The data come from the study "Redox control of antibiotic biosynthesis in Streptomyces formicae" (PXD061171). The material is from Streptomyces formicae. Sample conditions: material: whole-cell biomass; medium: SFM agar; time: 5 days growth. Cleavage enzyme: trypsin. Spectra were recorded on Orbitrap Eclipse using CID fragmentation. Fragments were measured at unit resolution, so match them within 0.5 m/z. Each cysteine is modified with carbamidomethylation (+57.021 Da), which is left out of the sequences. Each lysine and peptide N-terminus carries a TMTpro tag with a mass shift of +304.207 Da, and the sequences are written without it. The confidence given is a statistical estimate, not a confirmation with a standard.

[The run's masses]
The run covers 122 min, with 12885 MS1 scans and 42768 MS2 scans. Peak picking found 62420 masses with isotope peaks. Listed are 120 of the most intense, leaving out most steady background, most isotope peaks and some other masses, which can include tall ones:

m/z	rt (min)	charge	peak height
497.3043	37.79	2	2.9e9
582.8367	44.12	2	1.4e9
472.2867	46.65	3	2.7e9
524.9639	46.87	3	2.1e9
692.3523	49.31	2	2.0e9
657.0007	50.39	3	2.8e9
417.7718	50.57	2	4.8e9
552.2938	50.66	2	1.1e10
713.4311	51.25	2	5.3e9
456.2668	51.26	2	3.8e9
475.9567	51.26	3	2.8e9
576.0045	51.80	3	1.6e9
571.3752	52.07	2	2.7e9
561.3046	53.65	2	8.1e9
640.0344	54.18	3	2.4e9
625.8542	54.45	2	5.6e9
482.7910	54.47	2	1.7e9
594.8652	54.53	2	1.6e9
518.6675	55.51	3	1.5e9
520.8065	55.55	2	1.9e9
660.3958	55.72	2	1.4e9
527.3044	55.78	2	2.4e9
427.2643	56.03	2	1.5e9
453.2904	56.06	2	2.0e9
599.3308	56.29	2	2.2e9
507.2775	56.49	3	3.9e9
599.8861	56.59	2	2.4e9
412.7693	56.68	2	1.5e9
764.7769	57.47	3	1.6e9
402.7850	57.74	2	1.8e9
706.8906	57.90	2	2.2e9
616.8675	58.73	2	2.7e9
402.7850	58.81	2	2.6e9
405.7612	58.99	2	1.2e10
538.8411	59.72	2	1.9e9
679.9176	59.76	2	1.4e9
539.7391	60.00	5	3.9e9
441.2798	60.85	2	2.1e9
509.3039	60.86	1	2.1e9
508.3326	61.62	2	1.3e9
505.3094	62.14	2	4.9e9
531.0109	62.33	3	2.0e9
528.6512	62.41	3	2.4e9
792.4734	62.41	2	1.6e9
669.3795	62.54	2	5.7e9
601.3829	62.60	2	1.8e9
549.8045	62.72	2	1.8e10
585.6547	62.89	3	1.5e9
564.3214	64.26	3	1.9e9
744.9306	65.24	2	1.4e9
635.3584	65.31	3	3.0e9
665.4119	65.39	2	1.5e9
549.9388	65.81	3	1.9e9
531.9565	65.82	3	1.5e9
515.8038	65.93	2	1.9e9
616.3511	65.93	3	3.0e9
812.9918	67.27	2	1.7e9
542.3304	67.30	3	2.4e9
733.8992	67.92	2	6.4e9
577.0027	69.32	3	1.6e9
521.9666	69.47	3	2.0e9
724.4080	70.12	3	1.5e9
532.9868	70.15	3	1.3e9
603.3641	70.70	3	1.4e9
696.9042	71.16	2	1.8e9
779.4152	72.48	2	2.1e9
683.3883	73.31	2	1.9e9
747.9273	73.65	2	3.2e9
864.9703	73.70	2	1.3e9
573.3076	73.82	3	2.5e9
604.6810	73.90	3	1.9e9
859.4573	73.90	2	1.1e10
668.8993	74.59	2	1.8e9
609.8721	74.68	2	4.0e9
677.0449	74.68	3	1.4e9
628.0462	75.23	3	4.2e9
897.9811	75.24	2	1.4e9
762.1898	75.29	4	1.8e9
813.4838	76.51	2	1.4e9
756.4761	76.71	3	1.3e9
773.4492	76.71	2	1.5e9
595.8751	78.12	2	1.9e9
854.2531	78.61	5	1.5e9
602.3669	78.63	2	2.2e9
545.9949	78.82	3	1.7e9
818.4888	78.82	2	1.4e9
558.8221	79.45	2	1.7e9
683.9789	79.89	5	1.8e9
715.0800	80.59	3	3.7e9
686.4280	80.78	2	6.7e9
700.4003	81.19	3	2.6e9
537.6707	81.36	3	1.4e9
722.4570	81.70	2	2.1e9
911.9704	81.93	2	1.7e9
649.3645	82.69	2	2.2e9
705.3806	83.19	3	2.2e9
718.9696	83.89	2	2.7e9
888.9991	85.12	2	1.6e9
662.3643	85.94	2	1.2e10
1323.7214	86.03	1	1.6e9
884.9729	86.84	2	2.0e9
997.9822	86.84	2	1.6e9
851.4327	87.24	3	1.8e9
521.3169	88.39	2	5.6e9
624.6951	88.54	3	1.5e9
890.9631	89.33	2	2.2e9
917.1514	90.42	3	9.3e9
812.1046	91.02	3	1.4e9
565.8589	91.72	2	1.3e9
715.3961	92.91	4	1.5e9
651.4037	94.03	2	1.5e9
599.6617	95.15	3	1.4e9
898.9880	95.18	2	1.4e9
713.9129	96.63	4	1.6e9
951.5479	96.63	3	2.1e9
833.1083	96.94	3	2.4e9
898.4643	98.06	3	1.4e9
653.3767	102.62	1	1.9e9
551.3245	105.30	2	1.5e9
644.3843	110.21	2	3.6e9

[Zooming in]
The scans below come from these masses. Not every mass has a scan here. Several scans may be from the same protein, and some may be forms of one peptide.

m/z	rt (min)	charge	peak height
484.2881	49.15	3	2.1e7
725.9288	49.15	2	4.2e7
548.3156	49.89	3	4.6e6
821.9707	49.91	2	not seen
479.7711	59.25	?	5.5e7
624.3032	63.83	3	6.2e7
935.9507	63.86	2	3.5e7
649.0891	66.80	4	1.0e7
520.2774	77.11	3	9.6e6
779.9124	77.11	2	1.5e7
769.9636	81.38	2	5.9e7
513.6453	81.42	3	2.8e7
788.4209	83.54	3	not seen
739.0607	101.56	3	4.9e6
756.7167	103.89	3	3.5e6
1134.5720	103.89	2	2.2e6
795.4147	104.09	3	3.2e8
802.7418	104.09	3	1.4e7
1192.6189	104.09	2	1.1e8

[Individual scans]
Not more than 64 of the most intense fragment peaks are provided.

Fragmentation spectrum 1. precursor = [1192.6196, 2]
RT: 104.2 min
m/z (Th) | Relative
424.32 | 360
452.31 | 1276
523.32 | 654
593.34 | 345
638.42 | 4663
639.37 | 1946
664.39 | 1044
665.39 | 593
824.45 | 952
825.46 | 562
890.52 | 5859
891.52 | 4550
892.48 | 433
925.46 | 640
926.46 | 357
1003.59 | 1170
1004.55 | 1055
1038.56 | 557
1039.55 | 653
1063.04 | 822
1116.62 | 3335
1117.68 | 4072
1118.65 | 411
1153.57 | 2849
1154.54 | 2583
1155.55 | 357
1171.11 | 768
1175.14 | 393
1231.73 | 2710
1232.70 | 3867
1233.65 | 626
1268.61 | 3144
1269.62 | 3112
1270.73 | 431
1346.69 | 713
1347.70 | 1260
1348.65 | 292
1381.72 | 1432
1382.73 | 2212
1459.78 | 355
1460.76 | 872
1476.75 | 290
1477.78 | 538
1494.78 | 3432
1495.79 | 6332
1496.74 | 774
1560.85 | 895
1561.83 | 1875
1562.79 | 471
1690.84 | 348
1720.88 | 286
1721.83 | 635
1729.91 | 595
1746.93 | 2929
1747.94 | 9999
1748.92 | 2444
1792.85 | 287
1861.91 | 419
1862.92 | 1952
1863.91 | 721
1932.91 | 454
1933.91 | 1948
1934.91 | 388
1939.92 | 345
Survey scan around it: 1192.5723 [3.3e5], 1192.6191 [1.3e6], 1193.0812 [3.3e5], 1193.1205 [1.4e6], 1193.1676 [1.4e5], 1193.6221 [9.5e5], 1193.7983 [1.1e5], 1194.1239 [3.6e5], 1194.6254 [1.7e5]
Top hit: FADGETLDDLLPEAFATVR
How sure: 0.99
Protein: Protein translocase subunit SecA (secA, A0A291Q9L4)
Explained peaks:
* 890.52 = y(8)
* 638.42 = b(3)
* 1494.78 = b(11)
* 1116.62 = y(10)
* 1268.61 = b(9)
* 1269.62 = b(9) 13C
* 1746.93 = y(16)
* 1153.57 = b(8)
* 1231.73 = y(11)
* 1154.54 = b(8) 13C
* 639.37 = b(3) 13C
* 1381.72 = b(10)
* 452.31 = b(1)
* 1003.59 = y(9)
* 664.39 = y(6)
* 824.45 = b(5)
* 1560.85 = y(14)
* 1346.69 = y(12)
* 523.32 = b(2)
* 925.46 = b(6)
* 1729.91 = y(16)-NH3
* 665.39 = y(6) 13C
* 825.46 = b(5) 13C
* 1038.56 = b(7)
* 1477.78 = b(11)-NH3
* 1932.91 = y(18)
* 1861.91 = y(17)
* 424.32 = a(1)
* 926.46 = b(6) 13C
* 1459.78 = y(13)
* 593.34 = y(5)
* 1476.75 = b(11)-H2O
* 1720.88 = b(13)

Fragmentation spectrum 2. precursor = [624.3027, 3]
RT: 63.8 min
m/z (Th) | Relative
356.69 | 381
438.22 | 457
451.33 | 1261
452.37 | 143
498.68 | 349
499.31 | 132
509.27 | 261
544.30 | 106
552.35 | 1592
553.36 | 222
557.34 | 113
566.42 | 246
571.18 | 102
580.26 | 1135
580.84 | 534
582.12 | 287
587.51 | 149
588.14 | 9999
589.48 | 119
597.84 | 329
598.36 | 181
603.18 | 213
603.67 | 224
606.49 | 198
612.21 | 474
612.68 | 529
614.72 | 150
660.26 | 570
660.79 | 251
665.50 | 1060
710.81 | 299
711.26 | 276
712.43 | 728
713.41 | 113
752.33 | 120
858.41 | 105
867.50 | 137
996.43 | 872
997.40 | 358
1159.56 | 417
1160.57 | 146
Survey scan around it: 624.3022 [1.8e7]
Top hit: TCWDEYCTK
How sure: 0.99
Protein: Uncharacterized protein (KY5_3446, A0A291QAI6)
Explained peaks:
* 552.35 = y(2)
* 451.33 = y(1)
* 580.26 = b(6)^2+
* 996.43 = b(5)
* 712.43 = y(3)
* 660.26 = b(7)^2+
* 438.22 = y(4)^2+
* 1159.56 = b(6)
* 356.69 = y(3)^2+
* 997.40 = b(5) 13C
* 498.68 = b(5)^2+
* 710.81 = b(8)^2+
* 566.42 = b(2)
* 553.36 = y(2) 13C
* 1160.57 = b(6) 13C
* 452.37 = y(1) 13C
* 867.50 = b(4)
* 713.41 = y(3) 13C

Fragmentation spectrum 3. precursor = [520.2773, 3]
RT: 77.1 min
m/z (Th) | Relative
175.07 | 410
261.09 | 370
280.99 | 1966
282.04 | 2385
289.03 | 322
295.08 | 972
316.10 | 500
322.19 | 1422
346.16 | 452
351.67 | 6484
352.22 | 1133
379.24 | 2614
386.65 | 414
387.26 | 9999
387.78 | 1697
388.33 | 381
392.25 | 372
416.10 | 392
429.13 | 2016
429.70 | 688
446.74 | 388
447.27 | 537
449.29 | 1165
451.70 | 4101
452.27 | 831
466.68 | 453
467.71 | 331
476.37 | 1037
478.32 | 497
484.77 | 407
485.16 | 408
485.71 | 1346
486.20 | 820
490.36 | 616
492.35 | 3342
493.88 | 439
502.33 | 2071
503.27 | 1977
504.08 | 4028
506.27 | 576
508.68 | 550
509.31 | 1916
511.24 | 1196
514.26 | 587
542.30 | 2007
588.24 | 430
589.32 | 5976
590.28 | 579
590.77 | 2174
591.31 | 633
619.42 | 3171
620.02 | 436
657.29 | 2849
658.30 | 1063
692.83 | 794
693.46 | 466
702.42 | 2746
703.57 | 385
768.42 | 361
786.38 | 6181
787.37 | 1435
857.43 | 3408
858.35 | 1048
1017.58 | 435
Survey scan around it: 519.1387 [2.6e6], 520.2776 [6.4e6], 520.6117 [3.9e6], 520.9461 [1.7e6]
Top hit: AAAALAEDYGFR
How sure: 0.99
Protein: histidine kinase (KY5_8075c, A0A291QNJ8)
Explained peaks:
* 387.26 = b(6)^2+
* 786.38 = y(6)
* 589.32 = b(4)
* 451.70 = b(7)^2+
* 857.43 = y(7)
* 619.42 = b(10)^2+
* 657.29 = y(5)
* 702.42 = b(5)
* 379.24 = y(3)
* 590.77 = b(9)^2+
* 429.13 = y(7)^2+
* 542.30 = y(4)
* 509.31 = b(8)^2+
* 787.37 = y(6) 13C
* 322.19 = y(2)
* 485.71 = y(8)^2+
* 658.30 = y(5) 13C
* 858.35 = y(7) 13C
* 692.83 = b(11)^2+
* 490.36 = a(3)
* 590.28 = b(4) 13C
* 447.27 = b(2)
* 1017.58 = b(8)
* 175.07 = y(1)
* 703.57 = b(5) 13C

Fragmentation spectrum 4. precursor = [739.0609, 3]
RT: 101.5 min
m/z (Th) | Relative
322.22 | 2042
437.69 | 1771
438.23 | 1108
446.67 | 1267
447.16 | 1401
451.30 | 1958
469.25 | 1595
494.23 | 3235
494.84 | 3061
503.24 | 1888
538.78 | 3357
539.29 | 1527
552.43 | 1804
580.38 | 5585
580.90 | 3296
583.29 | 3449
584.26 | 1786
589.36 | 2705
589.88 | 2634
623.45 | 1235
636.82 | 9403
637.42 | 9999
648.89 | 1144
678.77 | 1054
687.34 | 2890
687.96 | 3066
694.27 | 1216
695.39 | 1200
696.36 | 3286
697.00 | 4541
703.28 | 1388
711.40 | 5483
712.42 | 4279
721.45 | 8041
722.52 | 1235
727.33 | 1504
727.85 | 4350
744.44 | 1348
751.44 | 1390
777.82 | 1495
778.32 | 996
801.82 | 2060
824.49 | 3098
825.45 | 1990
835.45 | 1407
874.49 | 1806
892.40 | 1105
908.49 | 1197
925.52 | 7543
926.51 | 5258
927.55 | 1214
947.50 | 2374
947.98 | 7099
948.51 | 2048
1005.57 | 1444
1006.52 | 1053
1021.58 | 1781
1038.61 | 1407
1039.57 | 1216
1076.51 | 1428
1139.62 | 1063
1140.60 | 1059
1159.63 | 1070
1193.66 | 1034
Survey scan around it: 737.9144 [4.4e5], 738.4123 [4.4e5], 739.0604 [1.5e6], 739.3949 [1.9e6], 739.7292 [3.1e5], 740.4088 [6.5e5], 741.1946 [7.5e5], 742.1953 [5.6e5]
Top hit: DENQTLATITLQNFFR
How sure: 0.99
Protein: Protein translocase subunit SecA (secA, A0A291Q9L4)
Explained peaks:
* 636.82 = b(9)-H2O^2+
* 925.52 = y(7)
* 947.98 = b(14)^2+
* 580.38 = b(8)-H2O^2+
* 711.40 = y(5)
* 926.51 = y(7) 13C
* 583.29 = y(4)
* 696.36 = b(10)^2+
* 824.49 = y(6)
* 589.36 = b(8)^2+
* 322.22 = y(2)
* 825.45 = y(6) 13C
* 451.30 = y(3)-H2O
* 469.25 = y(3)
* 1005.57 = b(6)
* 1076.51 = b(7)
* 1038.61 = y(8)
* 694.27 = y(5)-NH3
* 908.49 = y(7)-NH3
* 892.40 = b(5)
* 1159.63 = b(8)-H2O
* 1139.62 = y(9)
* 1006.52 = b(6) 13C

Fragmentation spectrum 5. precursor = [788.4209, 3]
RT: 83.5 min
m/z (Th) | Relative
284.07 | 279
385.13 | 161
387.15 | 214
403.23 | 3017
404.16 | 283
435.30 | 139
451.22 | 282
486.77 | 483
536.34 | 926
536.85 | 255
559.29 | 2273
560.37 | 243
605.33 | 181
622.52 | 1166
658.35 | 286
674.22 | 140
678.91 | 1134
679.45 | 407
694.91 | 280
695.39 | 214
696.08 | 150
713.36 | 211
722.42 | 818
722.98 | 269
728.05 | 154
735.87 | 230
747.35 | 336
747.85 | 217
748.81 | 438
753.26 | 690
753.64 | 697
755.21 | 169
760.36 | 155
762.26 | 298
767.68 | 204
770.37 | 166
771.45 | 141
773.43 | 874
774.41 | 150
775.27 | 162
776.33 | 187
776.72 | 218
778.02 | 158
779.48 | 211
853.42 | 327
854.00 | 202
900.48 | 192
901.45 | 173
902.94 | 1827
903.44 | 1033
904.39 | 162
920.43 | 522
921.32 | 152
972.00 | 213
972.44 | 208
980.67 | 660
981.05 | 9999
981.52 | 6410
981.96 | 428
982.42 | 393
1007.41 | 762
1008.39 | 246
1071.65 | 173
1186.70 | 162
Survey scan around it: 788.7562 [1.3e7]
Top hit: QVAAVQAVDGLSFDVRPGET
How sure: 0.99
Protein: Oligopeptide transport ATP-binding protein OppF (KY5_5633, A0A291QG36)
Explained peaks:
* 981.05 = b(16)^2+
* 403.23 = y(4)
* 559.29 = y(5)
* 902.94 = b(15)^2+
* 622.52 = b(10)^2+
* 678.91 = b(11)^2+
* 536.34 = b(8)^2+
* 773.43 = y(7) or b(5)
* 722.42 = b(12)^2+
* 1007.41 = y(9)
* 920.43 = y(8)
* 853.42 = b(14)^2+
* 658.35 = y(6)
* 404.16 = y(4) 13C
* 1008.39 = y(9) 13C
* 560.37 = y(5) 13C
* 921.32 = y(8) 13C

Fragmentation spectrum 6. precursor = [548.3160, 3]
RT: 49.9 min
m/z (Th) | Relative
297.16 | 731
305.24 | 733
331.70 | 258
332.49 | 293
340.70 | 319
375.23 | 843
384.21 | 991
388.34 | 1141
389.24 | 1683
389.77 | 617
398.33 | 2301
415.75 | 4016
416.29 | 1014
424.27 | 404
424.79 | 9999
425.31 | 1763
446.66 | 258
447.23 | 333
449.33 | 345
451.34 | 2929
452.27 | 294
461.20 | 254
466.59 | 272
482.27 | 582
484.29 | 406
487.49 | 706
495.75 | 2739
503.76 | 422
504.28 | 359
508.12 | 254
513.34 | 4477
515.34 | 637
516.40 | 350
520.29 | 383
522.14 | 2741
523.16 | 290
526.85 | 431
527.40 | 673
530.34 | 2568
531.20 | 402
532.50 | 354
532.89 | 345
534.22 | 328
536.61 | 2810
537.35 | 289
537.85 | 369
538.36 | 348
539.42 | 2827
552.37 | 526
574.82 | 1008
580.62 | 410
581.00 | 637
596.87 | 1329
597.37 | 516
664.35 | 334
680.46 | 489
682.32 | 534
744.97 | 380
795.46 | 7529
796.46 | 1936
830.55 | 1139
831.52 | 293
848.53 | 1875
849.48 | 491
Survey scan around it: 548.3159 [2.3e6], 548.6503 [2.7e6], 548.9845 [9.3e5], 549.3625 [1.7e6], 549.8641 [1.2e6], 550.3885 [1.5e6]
Top hit: EM[+15.9949]TIPAQTK
How sure: 0.98
Protein: Oligopeptide transport ATP-binding protein OppF (KY5_5633, A0A291QG36)
Explained peaks:
* 424.79 = y(5)^2+
* 795.46 = b(4)
* 415.75 = y(5)-H2O^2+
* 451.34 = y(1)
* 398.33 = b(4)^2+
* 796.46 = b(4) 13C
* 848.53 = y(5)
* 389.24 = b(4)-H2O^2+
* 830.55 = y(5)-H2O
* 682.32 = b(3)
* 552.37 = y(2)
* 849.48 = y(5) 13C
* 680.46 = y(3)
* 452.27 = y(1) 13C
* 831.52 = y(5)-H2O 13C

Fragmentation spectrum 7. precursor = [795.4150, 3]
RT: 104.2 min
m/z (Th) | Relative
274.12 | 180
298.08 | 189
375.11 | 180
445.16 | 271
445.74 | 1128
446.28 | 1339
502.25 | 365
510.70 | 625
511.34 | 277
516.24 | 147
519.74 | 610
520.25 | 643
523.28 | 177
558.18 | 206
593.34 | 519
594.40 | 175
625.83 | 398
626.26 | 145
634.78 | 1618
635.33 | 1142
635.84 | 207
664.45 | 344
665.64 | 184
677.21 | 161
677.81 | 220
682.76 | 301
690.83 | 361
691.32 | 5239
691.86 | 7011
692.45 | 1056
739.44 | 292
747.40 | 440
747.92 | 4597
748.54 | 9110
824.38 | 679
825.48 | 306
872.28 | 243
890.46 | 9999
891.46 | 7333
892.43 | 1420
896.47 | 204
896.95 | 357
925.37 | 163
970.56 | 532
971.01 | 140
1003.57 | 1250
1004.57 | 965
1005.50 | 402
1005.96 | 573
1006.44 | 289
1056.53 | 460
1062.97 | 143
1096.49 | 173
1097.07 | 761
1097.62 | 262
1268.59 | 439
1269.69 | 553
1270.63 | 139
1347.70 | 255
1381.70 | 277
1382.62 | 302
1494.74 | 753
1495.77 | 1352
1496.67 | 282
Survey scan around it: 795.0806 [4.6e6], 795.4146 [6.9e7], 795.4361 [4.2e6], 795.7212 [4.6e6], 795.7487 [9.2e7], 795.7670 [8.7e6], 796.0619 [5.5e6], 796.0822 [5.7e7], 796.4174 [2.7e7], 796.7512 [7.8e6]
Same neutral mass as scan 1, in a different charge state and at about the same time. Recurring here: that scan's b(5), b(9), b(10), b(11), y(5), y(6), y(8) and y(9).
Top hit: FADGETLDDLLPEAFATVR
How sure: 0.99
Protein: Protein translocase subunit SecA (secA, A0A291Q9L4)
Explained peaks:
* 890.46 = y(8)
* 891.46 = y(8) 13C
* 691.32 = b(10)^2+
* 747.92 = b(11)^2+
* 634.78 = b(9)^2+
* 446.28 = y(4)
* 1003.57 = y(9)
* 445.74 = y(8)^2+
* 1004.57 = y(9) 13C
* 1494.74 = b(11)
* 824.38 = b(5)
* 593.34 = y(5)
* 1268.59 = b(9)
* 625.83 = b(9)-H2O^2+
* 502.25 = y(9)^2+
* 664.45 = y(6)
* 825.48 = b(5) 13C
* 1381.70 = b(10)
* 896.47 = b(14)^2+
* 665.64 = y(6) 13C
* 523.28 = b(2)
* 594.40 = y(5) 13C

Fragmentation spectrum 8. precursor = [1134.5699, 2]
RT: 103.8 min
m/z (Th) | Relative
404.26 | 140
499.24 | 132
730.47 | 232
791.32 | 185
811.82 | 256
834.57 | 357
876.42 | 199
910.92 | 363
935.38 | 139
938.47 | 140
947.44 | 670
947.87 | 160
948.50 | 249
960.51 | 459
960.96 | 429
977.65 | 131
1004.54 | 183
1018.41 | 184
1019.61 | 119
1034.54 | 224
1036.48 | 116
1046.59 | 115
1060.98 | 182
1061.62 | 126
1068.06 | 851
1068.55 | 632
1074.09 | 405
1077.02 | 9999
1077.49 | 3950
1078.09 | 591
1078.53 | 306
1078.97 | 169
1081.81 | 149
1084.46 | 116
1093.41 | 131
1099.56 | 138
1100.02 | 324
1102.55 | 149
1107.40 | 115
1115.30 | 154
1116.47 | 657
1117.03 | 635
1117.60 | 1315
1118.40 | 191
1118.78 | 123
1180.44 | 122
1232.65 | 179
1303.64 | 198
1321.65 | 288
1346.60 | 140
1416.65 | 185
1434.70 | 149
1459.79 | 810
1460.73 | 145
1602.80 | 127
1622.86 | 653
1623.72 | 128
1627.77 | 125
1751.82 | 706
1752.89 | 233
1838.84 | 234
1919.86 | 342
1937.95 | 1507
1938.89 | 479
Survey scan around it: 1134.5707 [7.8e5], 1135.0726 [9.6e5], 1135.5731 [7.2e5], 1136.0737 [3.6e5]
Top hit: VEDWLGIDNLYESVNTP
How sure: 0.99
Protein: Protein translocase subunit SecA (secA, A0A291Q9L4)
Explained peaks:
* 1937.95 = b(14)
* 1117.60 = b(7)
* 1459.79 = b(10)
* 1751.82 = b(12)
* 947.44 = b(5)
* 1622.86 = b(11)
* 1938.89 = b(14) 13C
* 834.57 = b(4)
* 1919.86 = b(14)-H2O
* 1321.65 = y(12)
* 1838.84 = b(13)
* 1752.89 = b(12) 13C
* 1232.65 = b(8)
* 1460.73 = b(10) 13C
* 1623.72 = b(11) 13C

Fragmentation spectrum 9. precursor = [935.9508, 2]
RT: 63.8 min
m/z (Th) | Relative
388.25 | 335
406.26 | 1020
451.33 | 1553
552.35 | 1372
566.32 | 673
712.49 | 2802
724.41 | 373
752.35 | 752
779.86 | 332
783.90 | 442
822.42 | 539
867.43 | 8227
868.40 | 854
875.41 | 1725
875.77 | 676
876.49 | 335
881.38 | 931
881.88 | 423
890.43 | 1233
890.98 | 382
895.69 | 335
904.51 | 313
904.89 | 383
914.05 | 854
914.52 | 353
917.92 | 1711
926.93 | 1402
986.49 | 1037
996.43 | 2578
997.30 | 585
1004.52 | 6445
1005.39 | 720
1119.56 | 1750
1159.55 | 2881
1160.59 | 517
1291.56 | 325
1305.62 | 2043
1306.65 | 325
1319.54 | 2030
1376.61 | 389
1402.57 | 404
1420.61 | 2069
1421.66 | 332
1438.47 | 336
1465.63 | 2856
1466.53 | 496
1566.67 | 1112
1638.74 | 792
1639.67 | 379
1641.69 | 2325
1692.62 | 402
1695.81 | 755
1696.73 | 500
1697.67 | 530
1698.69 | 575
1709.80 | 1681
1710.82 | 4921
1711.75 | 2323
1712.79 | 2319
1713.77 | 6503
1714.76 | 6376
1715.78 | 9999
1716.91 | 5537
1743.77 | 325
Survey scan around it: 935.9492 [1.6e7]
The same neutral mass as scan 2, in a different charge state and at about the same time. Shared peaks include scan 2's b(2), b(4), b(5), b(6), y(1), y(2) and y(3).
Top hit: TCWDEYCTK
How sure: 0.99
Protein: Uncharacterized protein (KY5_3446, A0A291QAI6)
Explained peaks:
* 867.43 = b(4)
* 1004.52 = y(5)
* 1159.55 = b(6)
* 1465.63 = y(8)
* 712.49 = y(3)
* 996.43 = b(5)
* 1420.61 = b(8)
* 1305.62 = y(7)
* 1319.54 = b(7)
* 1119.56 = y(6)
* 875.41 = y(4)
* 451.33 = y(1)
* 926.93 = prec-H2O^2+
* 552.35 = y(2)
* 986.49 = y(5)-H2O
* 406.26 = b(1)
* 868.40 = b(4) 13C
* 752.35 = b(3)
* 1005.39 = y(5) 13C
* 566.32 = b(2)
* 997.30 = b(5) 13C
* 1160.59 = b(6) 13C
* 1466.53 = y(8) 13C
* 1402.57 = b(8)-H2O
* 724.41 = a(3)
* 1421.66 = b(8) 13C
* 1291.56 = a(7)
* 1306.65 = y(7) 13C

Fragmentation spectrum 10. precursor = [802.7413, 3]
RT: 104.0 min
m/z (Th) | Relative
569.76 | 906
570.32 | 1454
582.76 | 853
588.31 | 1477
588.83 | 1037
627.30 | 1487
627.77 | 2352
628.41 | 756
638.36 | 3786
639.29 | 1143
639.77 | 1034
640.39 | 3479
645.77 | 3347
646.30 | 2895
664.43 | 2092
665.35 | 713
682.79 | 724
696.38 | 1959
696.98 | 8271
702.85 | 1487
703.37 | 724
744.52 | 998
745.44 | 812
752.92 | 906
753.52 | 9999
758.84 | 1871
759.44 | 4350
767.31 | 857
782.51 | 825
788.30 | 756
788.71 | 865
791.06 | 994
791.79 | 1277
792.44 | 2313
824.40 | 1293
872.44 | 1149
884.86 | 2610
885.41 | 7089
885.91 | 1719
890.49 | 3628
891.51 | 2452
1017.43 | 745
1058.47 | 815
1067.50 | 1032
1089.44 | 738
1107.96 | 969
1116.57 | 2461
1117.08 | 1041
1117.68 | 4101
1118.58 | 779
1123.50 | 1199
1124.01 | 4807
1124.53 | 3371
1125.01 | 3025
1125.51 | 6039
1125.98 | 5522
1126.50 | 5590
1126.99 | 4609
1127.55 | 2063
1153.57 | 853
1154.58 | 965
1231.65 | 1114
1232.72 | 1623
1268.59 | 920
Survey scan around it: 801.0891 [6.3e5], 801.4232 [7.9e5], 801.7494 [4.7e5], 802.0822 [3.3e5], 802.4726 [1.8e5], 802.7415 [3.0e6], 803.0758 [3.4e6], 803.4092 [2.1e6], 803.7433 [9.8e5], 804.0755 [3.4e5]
Top hit: unidentified

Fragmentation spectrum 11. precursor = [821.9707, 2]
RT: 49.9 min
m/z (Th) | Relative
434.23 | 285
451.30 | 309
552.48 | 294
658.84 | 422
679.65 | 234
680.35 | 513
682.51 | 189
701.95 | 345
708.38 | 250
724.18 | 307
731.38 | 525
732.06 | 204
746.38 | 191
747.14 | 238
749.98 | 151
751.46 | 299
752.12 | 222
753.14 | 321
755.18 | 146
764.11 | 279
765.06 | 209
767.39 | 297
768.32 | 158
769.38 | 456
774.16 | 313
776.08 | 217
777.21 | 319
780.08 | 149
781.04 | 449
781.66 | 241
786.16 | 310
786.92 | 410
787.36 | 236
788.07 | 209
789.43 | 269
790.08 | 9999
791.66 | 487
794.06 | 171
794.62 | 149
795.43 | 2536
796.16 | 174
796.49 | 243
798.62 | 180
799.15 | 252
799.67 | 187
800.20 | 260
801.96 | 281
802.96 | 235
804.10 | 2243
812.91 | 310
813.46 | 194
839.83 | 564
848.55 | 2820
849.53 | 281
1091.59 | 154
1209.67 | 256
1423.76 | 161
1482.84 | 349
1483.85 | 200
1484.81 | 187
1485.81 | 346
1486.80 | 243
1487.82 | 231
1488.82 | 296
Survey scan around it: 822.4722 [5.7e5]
The same neutral mass as scan 6, in a different charge state and at about the same time. The peaks in common include that scan's b(4), y(1), y(2), y(3) and y(5).
Top hit: EM[+15.9949]TIPAQTK
How sure: 0.99
Protein: Oligopeptide transport ATP-binding protein OppF (KY5_5633, A0A291QG36)
Explained peaks:
* 848.55 = y(5)
* 795.43 = b(4)
* 680.35 = y(3)
* 451.30 = y(1)
* 751.46 = y(4)
* 767.39 = a(4)
* 552.48 = y(2)
* 434.23 = b(1)
* 849.53 = y(5) 13C
* 1209.67 = y(8)
* 1091.59 = b(7)

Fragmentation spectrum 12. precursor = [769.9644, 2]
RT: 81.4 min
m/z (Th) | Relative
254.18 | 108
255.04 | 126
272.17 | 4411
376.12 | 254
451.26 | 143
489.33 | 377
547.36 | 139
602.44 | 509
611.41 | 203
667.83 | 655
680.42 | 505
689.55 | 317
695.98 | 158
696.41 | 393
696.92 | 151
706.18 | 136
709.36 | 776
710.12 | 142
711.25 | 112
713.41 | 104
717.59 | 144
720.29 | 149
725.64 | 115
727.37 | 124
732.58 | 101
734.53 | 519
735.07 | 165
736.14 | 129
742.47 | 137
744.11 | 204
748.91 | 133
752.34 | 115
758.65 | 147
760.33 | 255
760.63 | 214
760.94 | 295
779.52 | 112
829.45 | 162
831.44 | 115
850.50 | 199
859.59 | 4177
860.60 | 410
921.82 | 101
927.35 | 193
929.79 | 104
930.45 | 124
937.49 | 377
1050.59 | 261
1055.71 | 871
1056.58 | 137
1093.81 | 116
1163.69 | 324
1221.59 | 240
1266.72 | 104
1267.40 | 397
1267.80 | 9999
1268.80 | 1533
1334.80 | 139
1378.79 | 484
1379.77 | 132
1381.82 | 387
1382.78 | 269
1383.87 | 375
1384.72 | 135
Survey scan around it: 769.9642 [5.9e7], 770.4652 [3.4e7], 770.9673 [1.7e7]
Top hit: ALLSAVPVPDPR
How sure: 0.99
Protein: Oligopeptide transport ATP-binding protein OppF (KY5_5633, A0A291QG36)
Explained peaks:
* 1267.80 = b(10)
* 272.17 = y(2)
* 859.59 = b(6)
* 1268.80 = b(10) 13C
* 1055.71 = b(8)
* 602.44 = b(3)
* 680.42 = y(6)
* 860.60 = b(6) 13C
* 489.33 = b(2)
* 937.49 = y(9)
* 1163.69 = y(11)
* 689.55 = b(4)
* 760.94 = prec-H2O^2+
* 1050.59 = y(10)
* 376.12 = b(1)
* 760.63 = b(5)
* 1056.58 = b(8) 13C

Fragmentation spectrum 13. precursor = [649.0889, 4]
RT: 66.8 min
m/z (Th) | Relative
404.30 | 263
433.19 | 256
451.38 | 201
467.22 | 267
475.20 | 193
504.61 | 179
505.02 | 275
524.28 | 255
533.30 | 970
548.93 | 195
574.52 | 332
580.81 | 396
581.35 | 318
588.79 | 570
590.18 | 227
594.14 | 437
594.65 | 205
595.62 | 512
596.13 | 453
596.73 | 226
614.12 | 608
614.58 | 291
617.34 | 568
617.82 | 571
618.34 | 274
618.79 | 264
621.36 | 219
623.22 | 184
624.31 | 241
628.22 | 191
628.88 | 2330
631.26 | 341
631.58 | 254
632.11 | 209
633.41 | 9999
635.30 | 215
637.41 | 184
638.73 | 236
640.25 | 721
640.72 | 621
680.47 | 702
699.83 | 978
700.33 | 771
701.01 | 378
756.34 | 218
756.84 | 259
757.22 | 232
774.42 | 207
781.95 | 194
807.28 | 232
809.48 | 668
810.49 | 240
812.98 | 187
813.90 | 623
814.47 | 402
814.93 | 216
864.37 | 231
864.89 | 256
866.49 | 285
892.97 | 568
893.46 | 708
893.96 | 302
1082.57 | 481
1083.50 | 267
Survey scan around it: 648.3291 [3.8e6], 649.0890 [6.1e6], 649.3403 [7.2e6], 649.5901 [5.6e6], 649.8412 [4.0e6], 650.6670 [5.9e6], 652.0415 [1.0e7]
Top hit: VEFEGTDITHLNTSGM[+15.9949]RPLR
How sure: 0.99
Protein: Oligopeptide transport ATP-binding protein OppF (KY5_5633, A0A291QG36)
Explained peaks:
* 699.83 = y(12)^2+
* 533.30 = b(2)
* 680.47 = b(3)
* 809.48 = b(4)
* 1082.57 = b(7)
* 866.49 = b(5)
* 1083.50 = b(7) 13C
* 404.30 = b(1)
* 810.49 = b(4) 13C

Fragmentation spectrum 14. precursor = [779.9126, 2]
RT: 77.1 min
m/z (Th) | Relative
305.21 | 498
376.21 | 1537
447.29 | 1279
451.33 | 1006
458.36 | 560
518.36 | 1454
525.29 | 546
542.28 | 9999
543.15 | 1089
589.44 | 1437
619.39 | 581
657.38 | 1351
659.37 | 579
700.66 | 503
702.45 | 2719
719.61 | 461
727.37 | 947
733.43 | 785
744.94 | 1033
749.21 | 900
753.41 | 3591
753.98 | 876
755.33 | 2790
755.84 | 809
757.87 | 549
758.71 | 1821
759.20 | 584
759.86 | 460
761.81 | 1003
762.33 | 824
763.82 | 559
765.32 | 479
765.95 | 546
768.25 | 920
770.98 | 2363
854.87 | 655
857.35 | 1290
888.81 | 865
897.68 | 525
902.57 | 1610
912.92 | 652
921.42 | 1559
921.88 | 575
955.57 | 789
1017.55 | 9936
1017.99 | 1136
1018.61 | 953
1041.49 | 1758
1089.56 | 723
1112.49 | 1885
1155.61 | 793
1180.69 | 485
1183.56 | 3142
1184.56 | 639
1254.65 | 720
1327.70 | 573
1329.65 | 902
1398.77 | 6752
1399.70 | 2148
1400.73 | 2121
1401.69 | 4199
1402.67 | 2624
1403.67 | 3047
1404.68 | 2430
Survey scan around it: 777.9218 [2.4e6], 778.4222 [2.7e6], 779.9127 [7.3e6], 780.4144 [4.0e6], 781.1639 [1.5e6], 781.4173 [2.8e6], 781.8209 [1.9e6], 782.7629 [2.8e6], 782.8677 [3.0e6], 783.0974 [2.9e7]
The same neutral mass as scan 3, at another charge and at about the same time. Shared peaks include scan 3's b(2), b(4), b(5), b(8), y(4), y(5) and y(7).
Top hit: AAAALAEDYGFR
How sure: 0.99
Protein: histidine kinase (KY5_8075c, A0A291QNJ8)
Explained peaks:
* 542.28 = y(4)
* 1017.55 = b(8)
* 1183.56 = y(11)
* 702.45 = b(5)
* 770.98 = prec-H2O^2+
* 1112.49 = y(10)
* 1041.49 = y(9)
* 902.57 = b(7)
* 376.21 = b(1)
* 518.36 = b(3)
* 589.44 = b(4)
* 657.38 = y(5)
* 857.35 = y(7)
* 447.29 = b(2)
* 543.15 = y(4) 13C
* 768.25 = y(6)-H2O
* 1184.56 = y(11) 13C
* 525.29 = y(4)-NH3
* 305.21 = y(2)-NH3
* 1180.69 = b(9)

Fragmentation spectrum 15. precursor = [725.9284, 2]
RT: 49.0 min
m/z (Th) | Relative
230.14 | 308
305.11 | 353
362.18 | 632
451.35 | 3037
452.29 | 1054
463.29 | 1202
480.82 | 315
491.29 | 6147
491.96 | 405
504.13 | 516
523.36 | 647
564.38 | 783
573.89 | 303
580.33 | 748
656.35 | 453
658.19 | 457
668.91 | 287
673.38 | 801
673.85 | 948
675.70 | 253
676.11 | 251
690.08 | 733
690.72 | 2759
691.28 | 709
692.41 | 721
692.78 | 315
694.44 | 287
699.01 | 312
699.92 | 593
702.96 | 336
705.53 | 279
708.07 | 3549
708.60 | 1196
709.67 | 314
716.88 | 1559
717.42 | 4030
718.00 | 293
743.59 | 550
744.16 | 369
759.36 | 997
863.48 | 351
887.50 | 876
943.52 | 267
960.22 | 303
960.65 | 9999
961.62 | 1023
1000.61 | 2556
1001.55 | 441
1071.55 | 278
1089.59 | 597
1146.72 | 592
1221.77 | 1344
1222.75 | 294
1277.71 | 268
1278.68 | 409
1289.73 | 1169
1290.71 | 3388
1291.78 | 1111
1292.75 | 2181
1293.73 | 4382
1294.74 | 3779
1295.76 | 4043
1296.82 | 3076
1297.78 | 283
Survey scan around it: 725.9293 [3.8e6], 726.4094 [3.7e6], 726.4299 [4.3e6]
Top hit: GEPGNQLK
How sure: 0.99
Protein: Protein translocase subunit SecA (secA, A0A291Q9L4)
Explained peaks:
* 960.65 = y(6)
* 491.29 = b(2)
* 717.42 = prec-H2O^2+
* 451.35 = y(1)
* 1000.61 = b(7)
* 463.29 = a(2)
* 452.29 = y(1) 13C
* 961.62 = y(6) 13C
* 759.36 = b(5)
* 887.50 = b(6)
* 564.38 = y(2)
* 692.41 = y(3)
* 362.18 = b(1)
* 1089.59 = y(7)
* 1001.55 = b(7) 13C
* 863.48 = y(5)
* 480.82 = y(6)^2+
* 1071.55 = y(7)-H2O
* 943.52 = y(6)-NH3

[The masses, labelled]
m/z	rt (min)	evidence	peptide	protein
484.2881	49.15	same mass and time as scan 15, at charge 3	GEPGNQLK	secA
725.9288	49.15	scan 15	GEPGNQLK	secA
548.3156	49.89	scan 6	EM[+15.9949]TIPAQTK	Oligopeptide transport ATP-binding protein OppF (A0A291QG36)
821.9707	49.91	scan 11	EM[+15.9949]TIPAQTK	Oligopeptide transport ATP-binding protein OppF (A0A291QG36)
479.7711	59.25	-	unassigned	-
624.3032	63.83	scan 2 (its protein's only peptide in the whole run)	TCWDEYCTK	Uncharacterized protein (A0A291QAI6) (rests on one peptide)
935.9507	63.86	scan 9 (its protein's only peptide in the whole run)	TCWDEYCTK	Uncharacterized protein (A0A291QAI6) (rests on one peptide)
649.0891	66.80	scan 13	VEFEGTDITHLNTSGM[+15.9949]RPLR	Oligopeptide transport ATP-binding protein OppF (A0A291QG36)
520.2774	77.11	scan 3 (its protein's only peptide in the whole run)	AAAALAEDYGFR	histidine kinase (A0A291QNJ8) (rests on one peptide)
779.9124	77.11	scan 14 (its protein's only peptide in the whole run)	AAAALAEDYGFR	histidine kinase (A0A291QNJ8) (rests on one peptide)
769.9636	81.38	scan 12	ALLSAVPVPDPR	Oligopeptide transport ATP-binding protein OppF (A0A291QG36)
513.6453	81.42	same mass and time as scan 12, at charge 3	ALLSAVPVPDPR	Oligopeptide transport ATP-binding protein OppF (A0A291QG36)
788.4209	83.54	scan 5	QVAAVQAVDGLSFDVRPGET	Oligopeptide transport ATP-binding protein OppF (A0A291QG36)
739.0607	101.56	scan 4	DENQTLATITLQNFFR	secA
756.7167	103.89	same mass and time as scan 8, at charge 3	VEDWLGIDNLYESVNTP	secA
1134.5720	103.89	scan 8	VEDWLGIDNLYESVNTP	secA
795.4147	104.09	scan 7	FADGETLDDLLPEAFATVR	secA
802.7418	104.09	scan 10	unassigned	-
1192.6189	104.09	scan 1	FADGETLDDLLPEAFATVR	secA

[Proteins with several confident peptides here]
- Scans 1, 4, 7, 8 and 15: 4 peptides of Protein translocase subunit SecA (secA, A0A291Q9L4). These scans cover residues 52-70, 247-254, 281-297 and 359-374 of its 945 residues.
- Scans 5, 6, 11, 12 and 13: 4 peptides of Oligopeptide transport ATP-binding protein OppF (KY5_5633, A0A291QG36). These scans cover residues 9-17, 43-62, 91-110 and 272-283 of its 403 residues.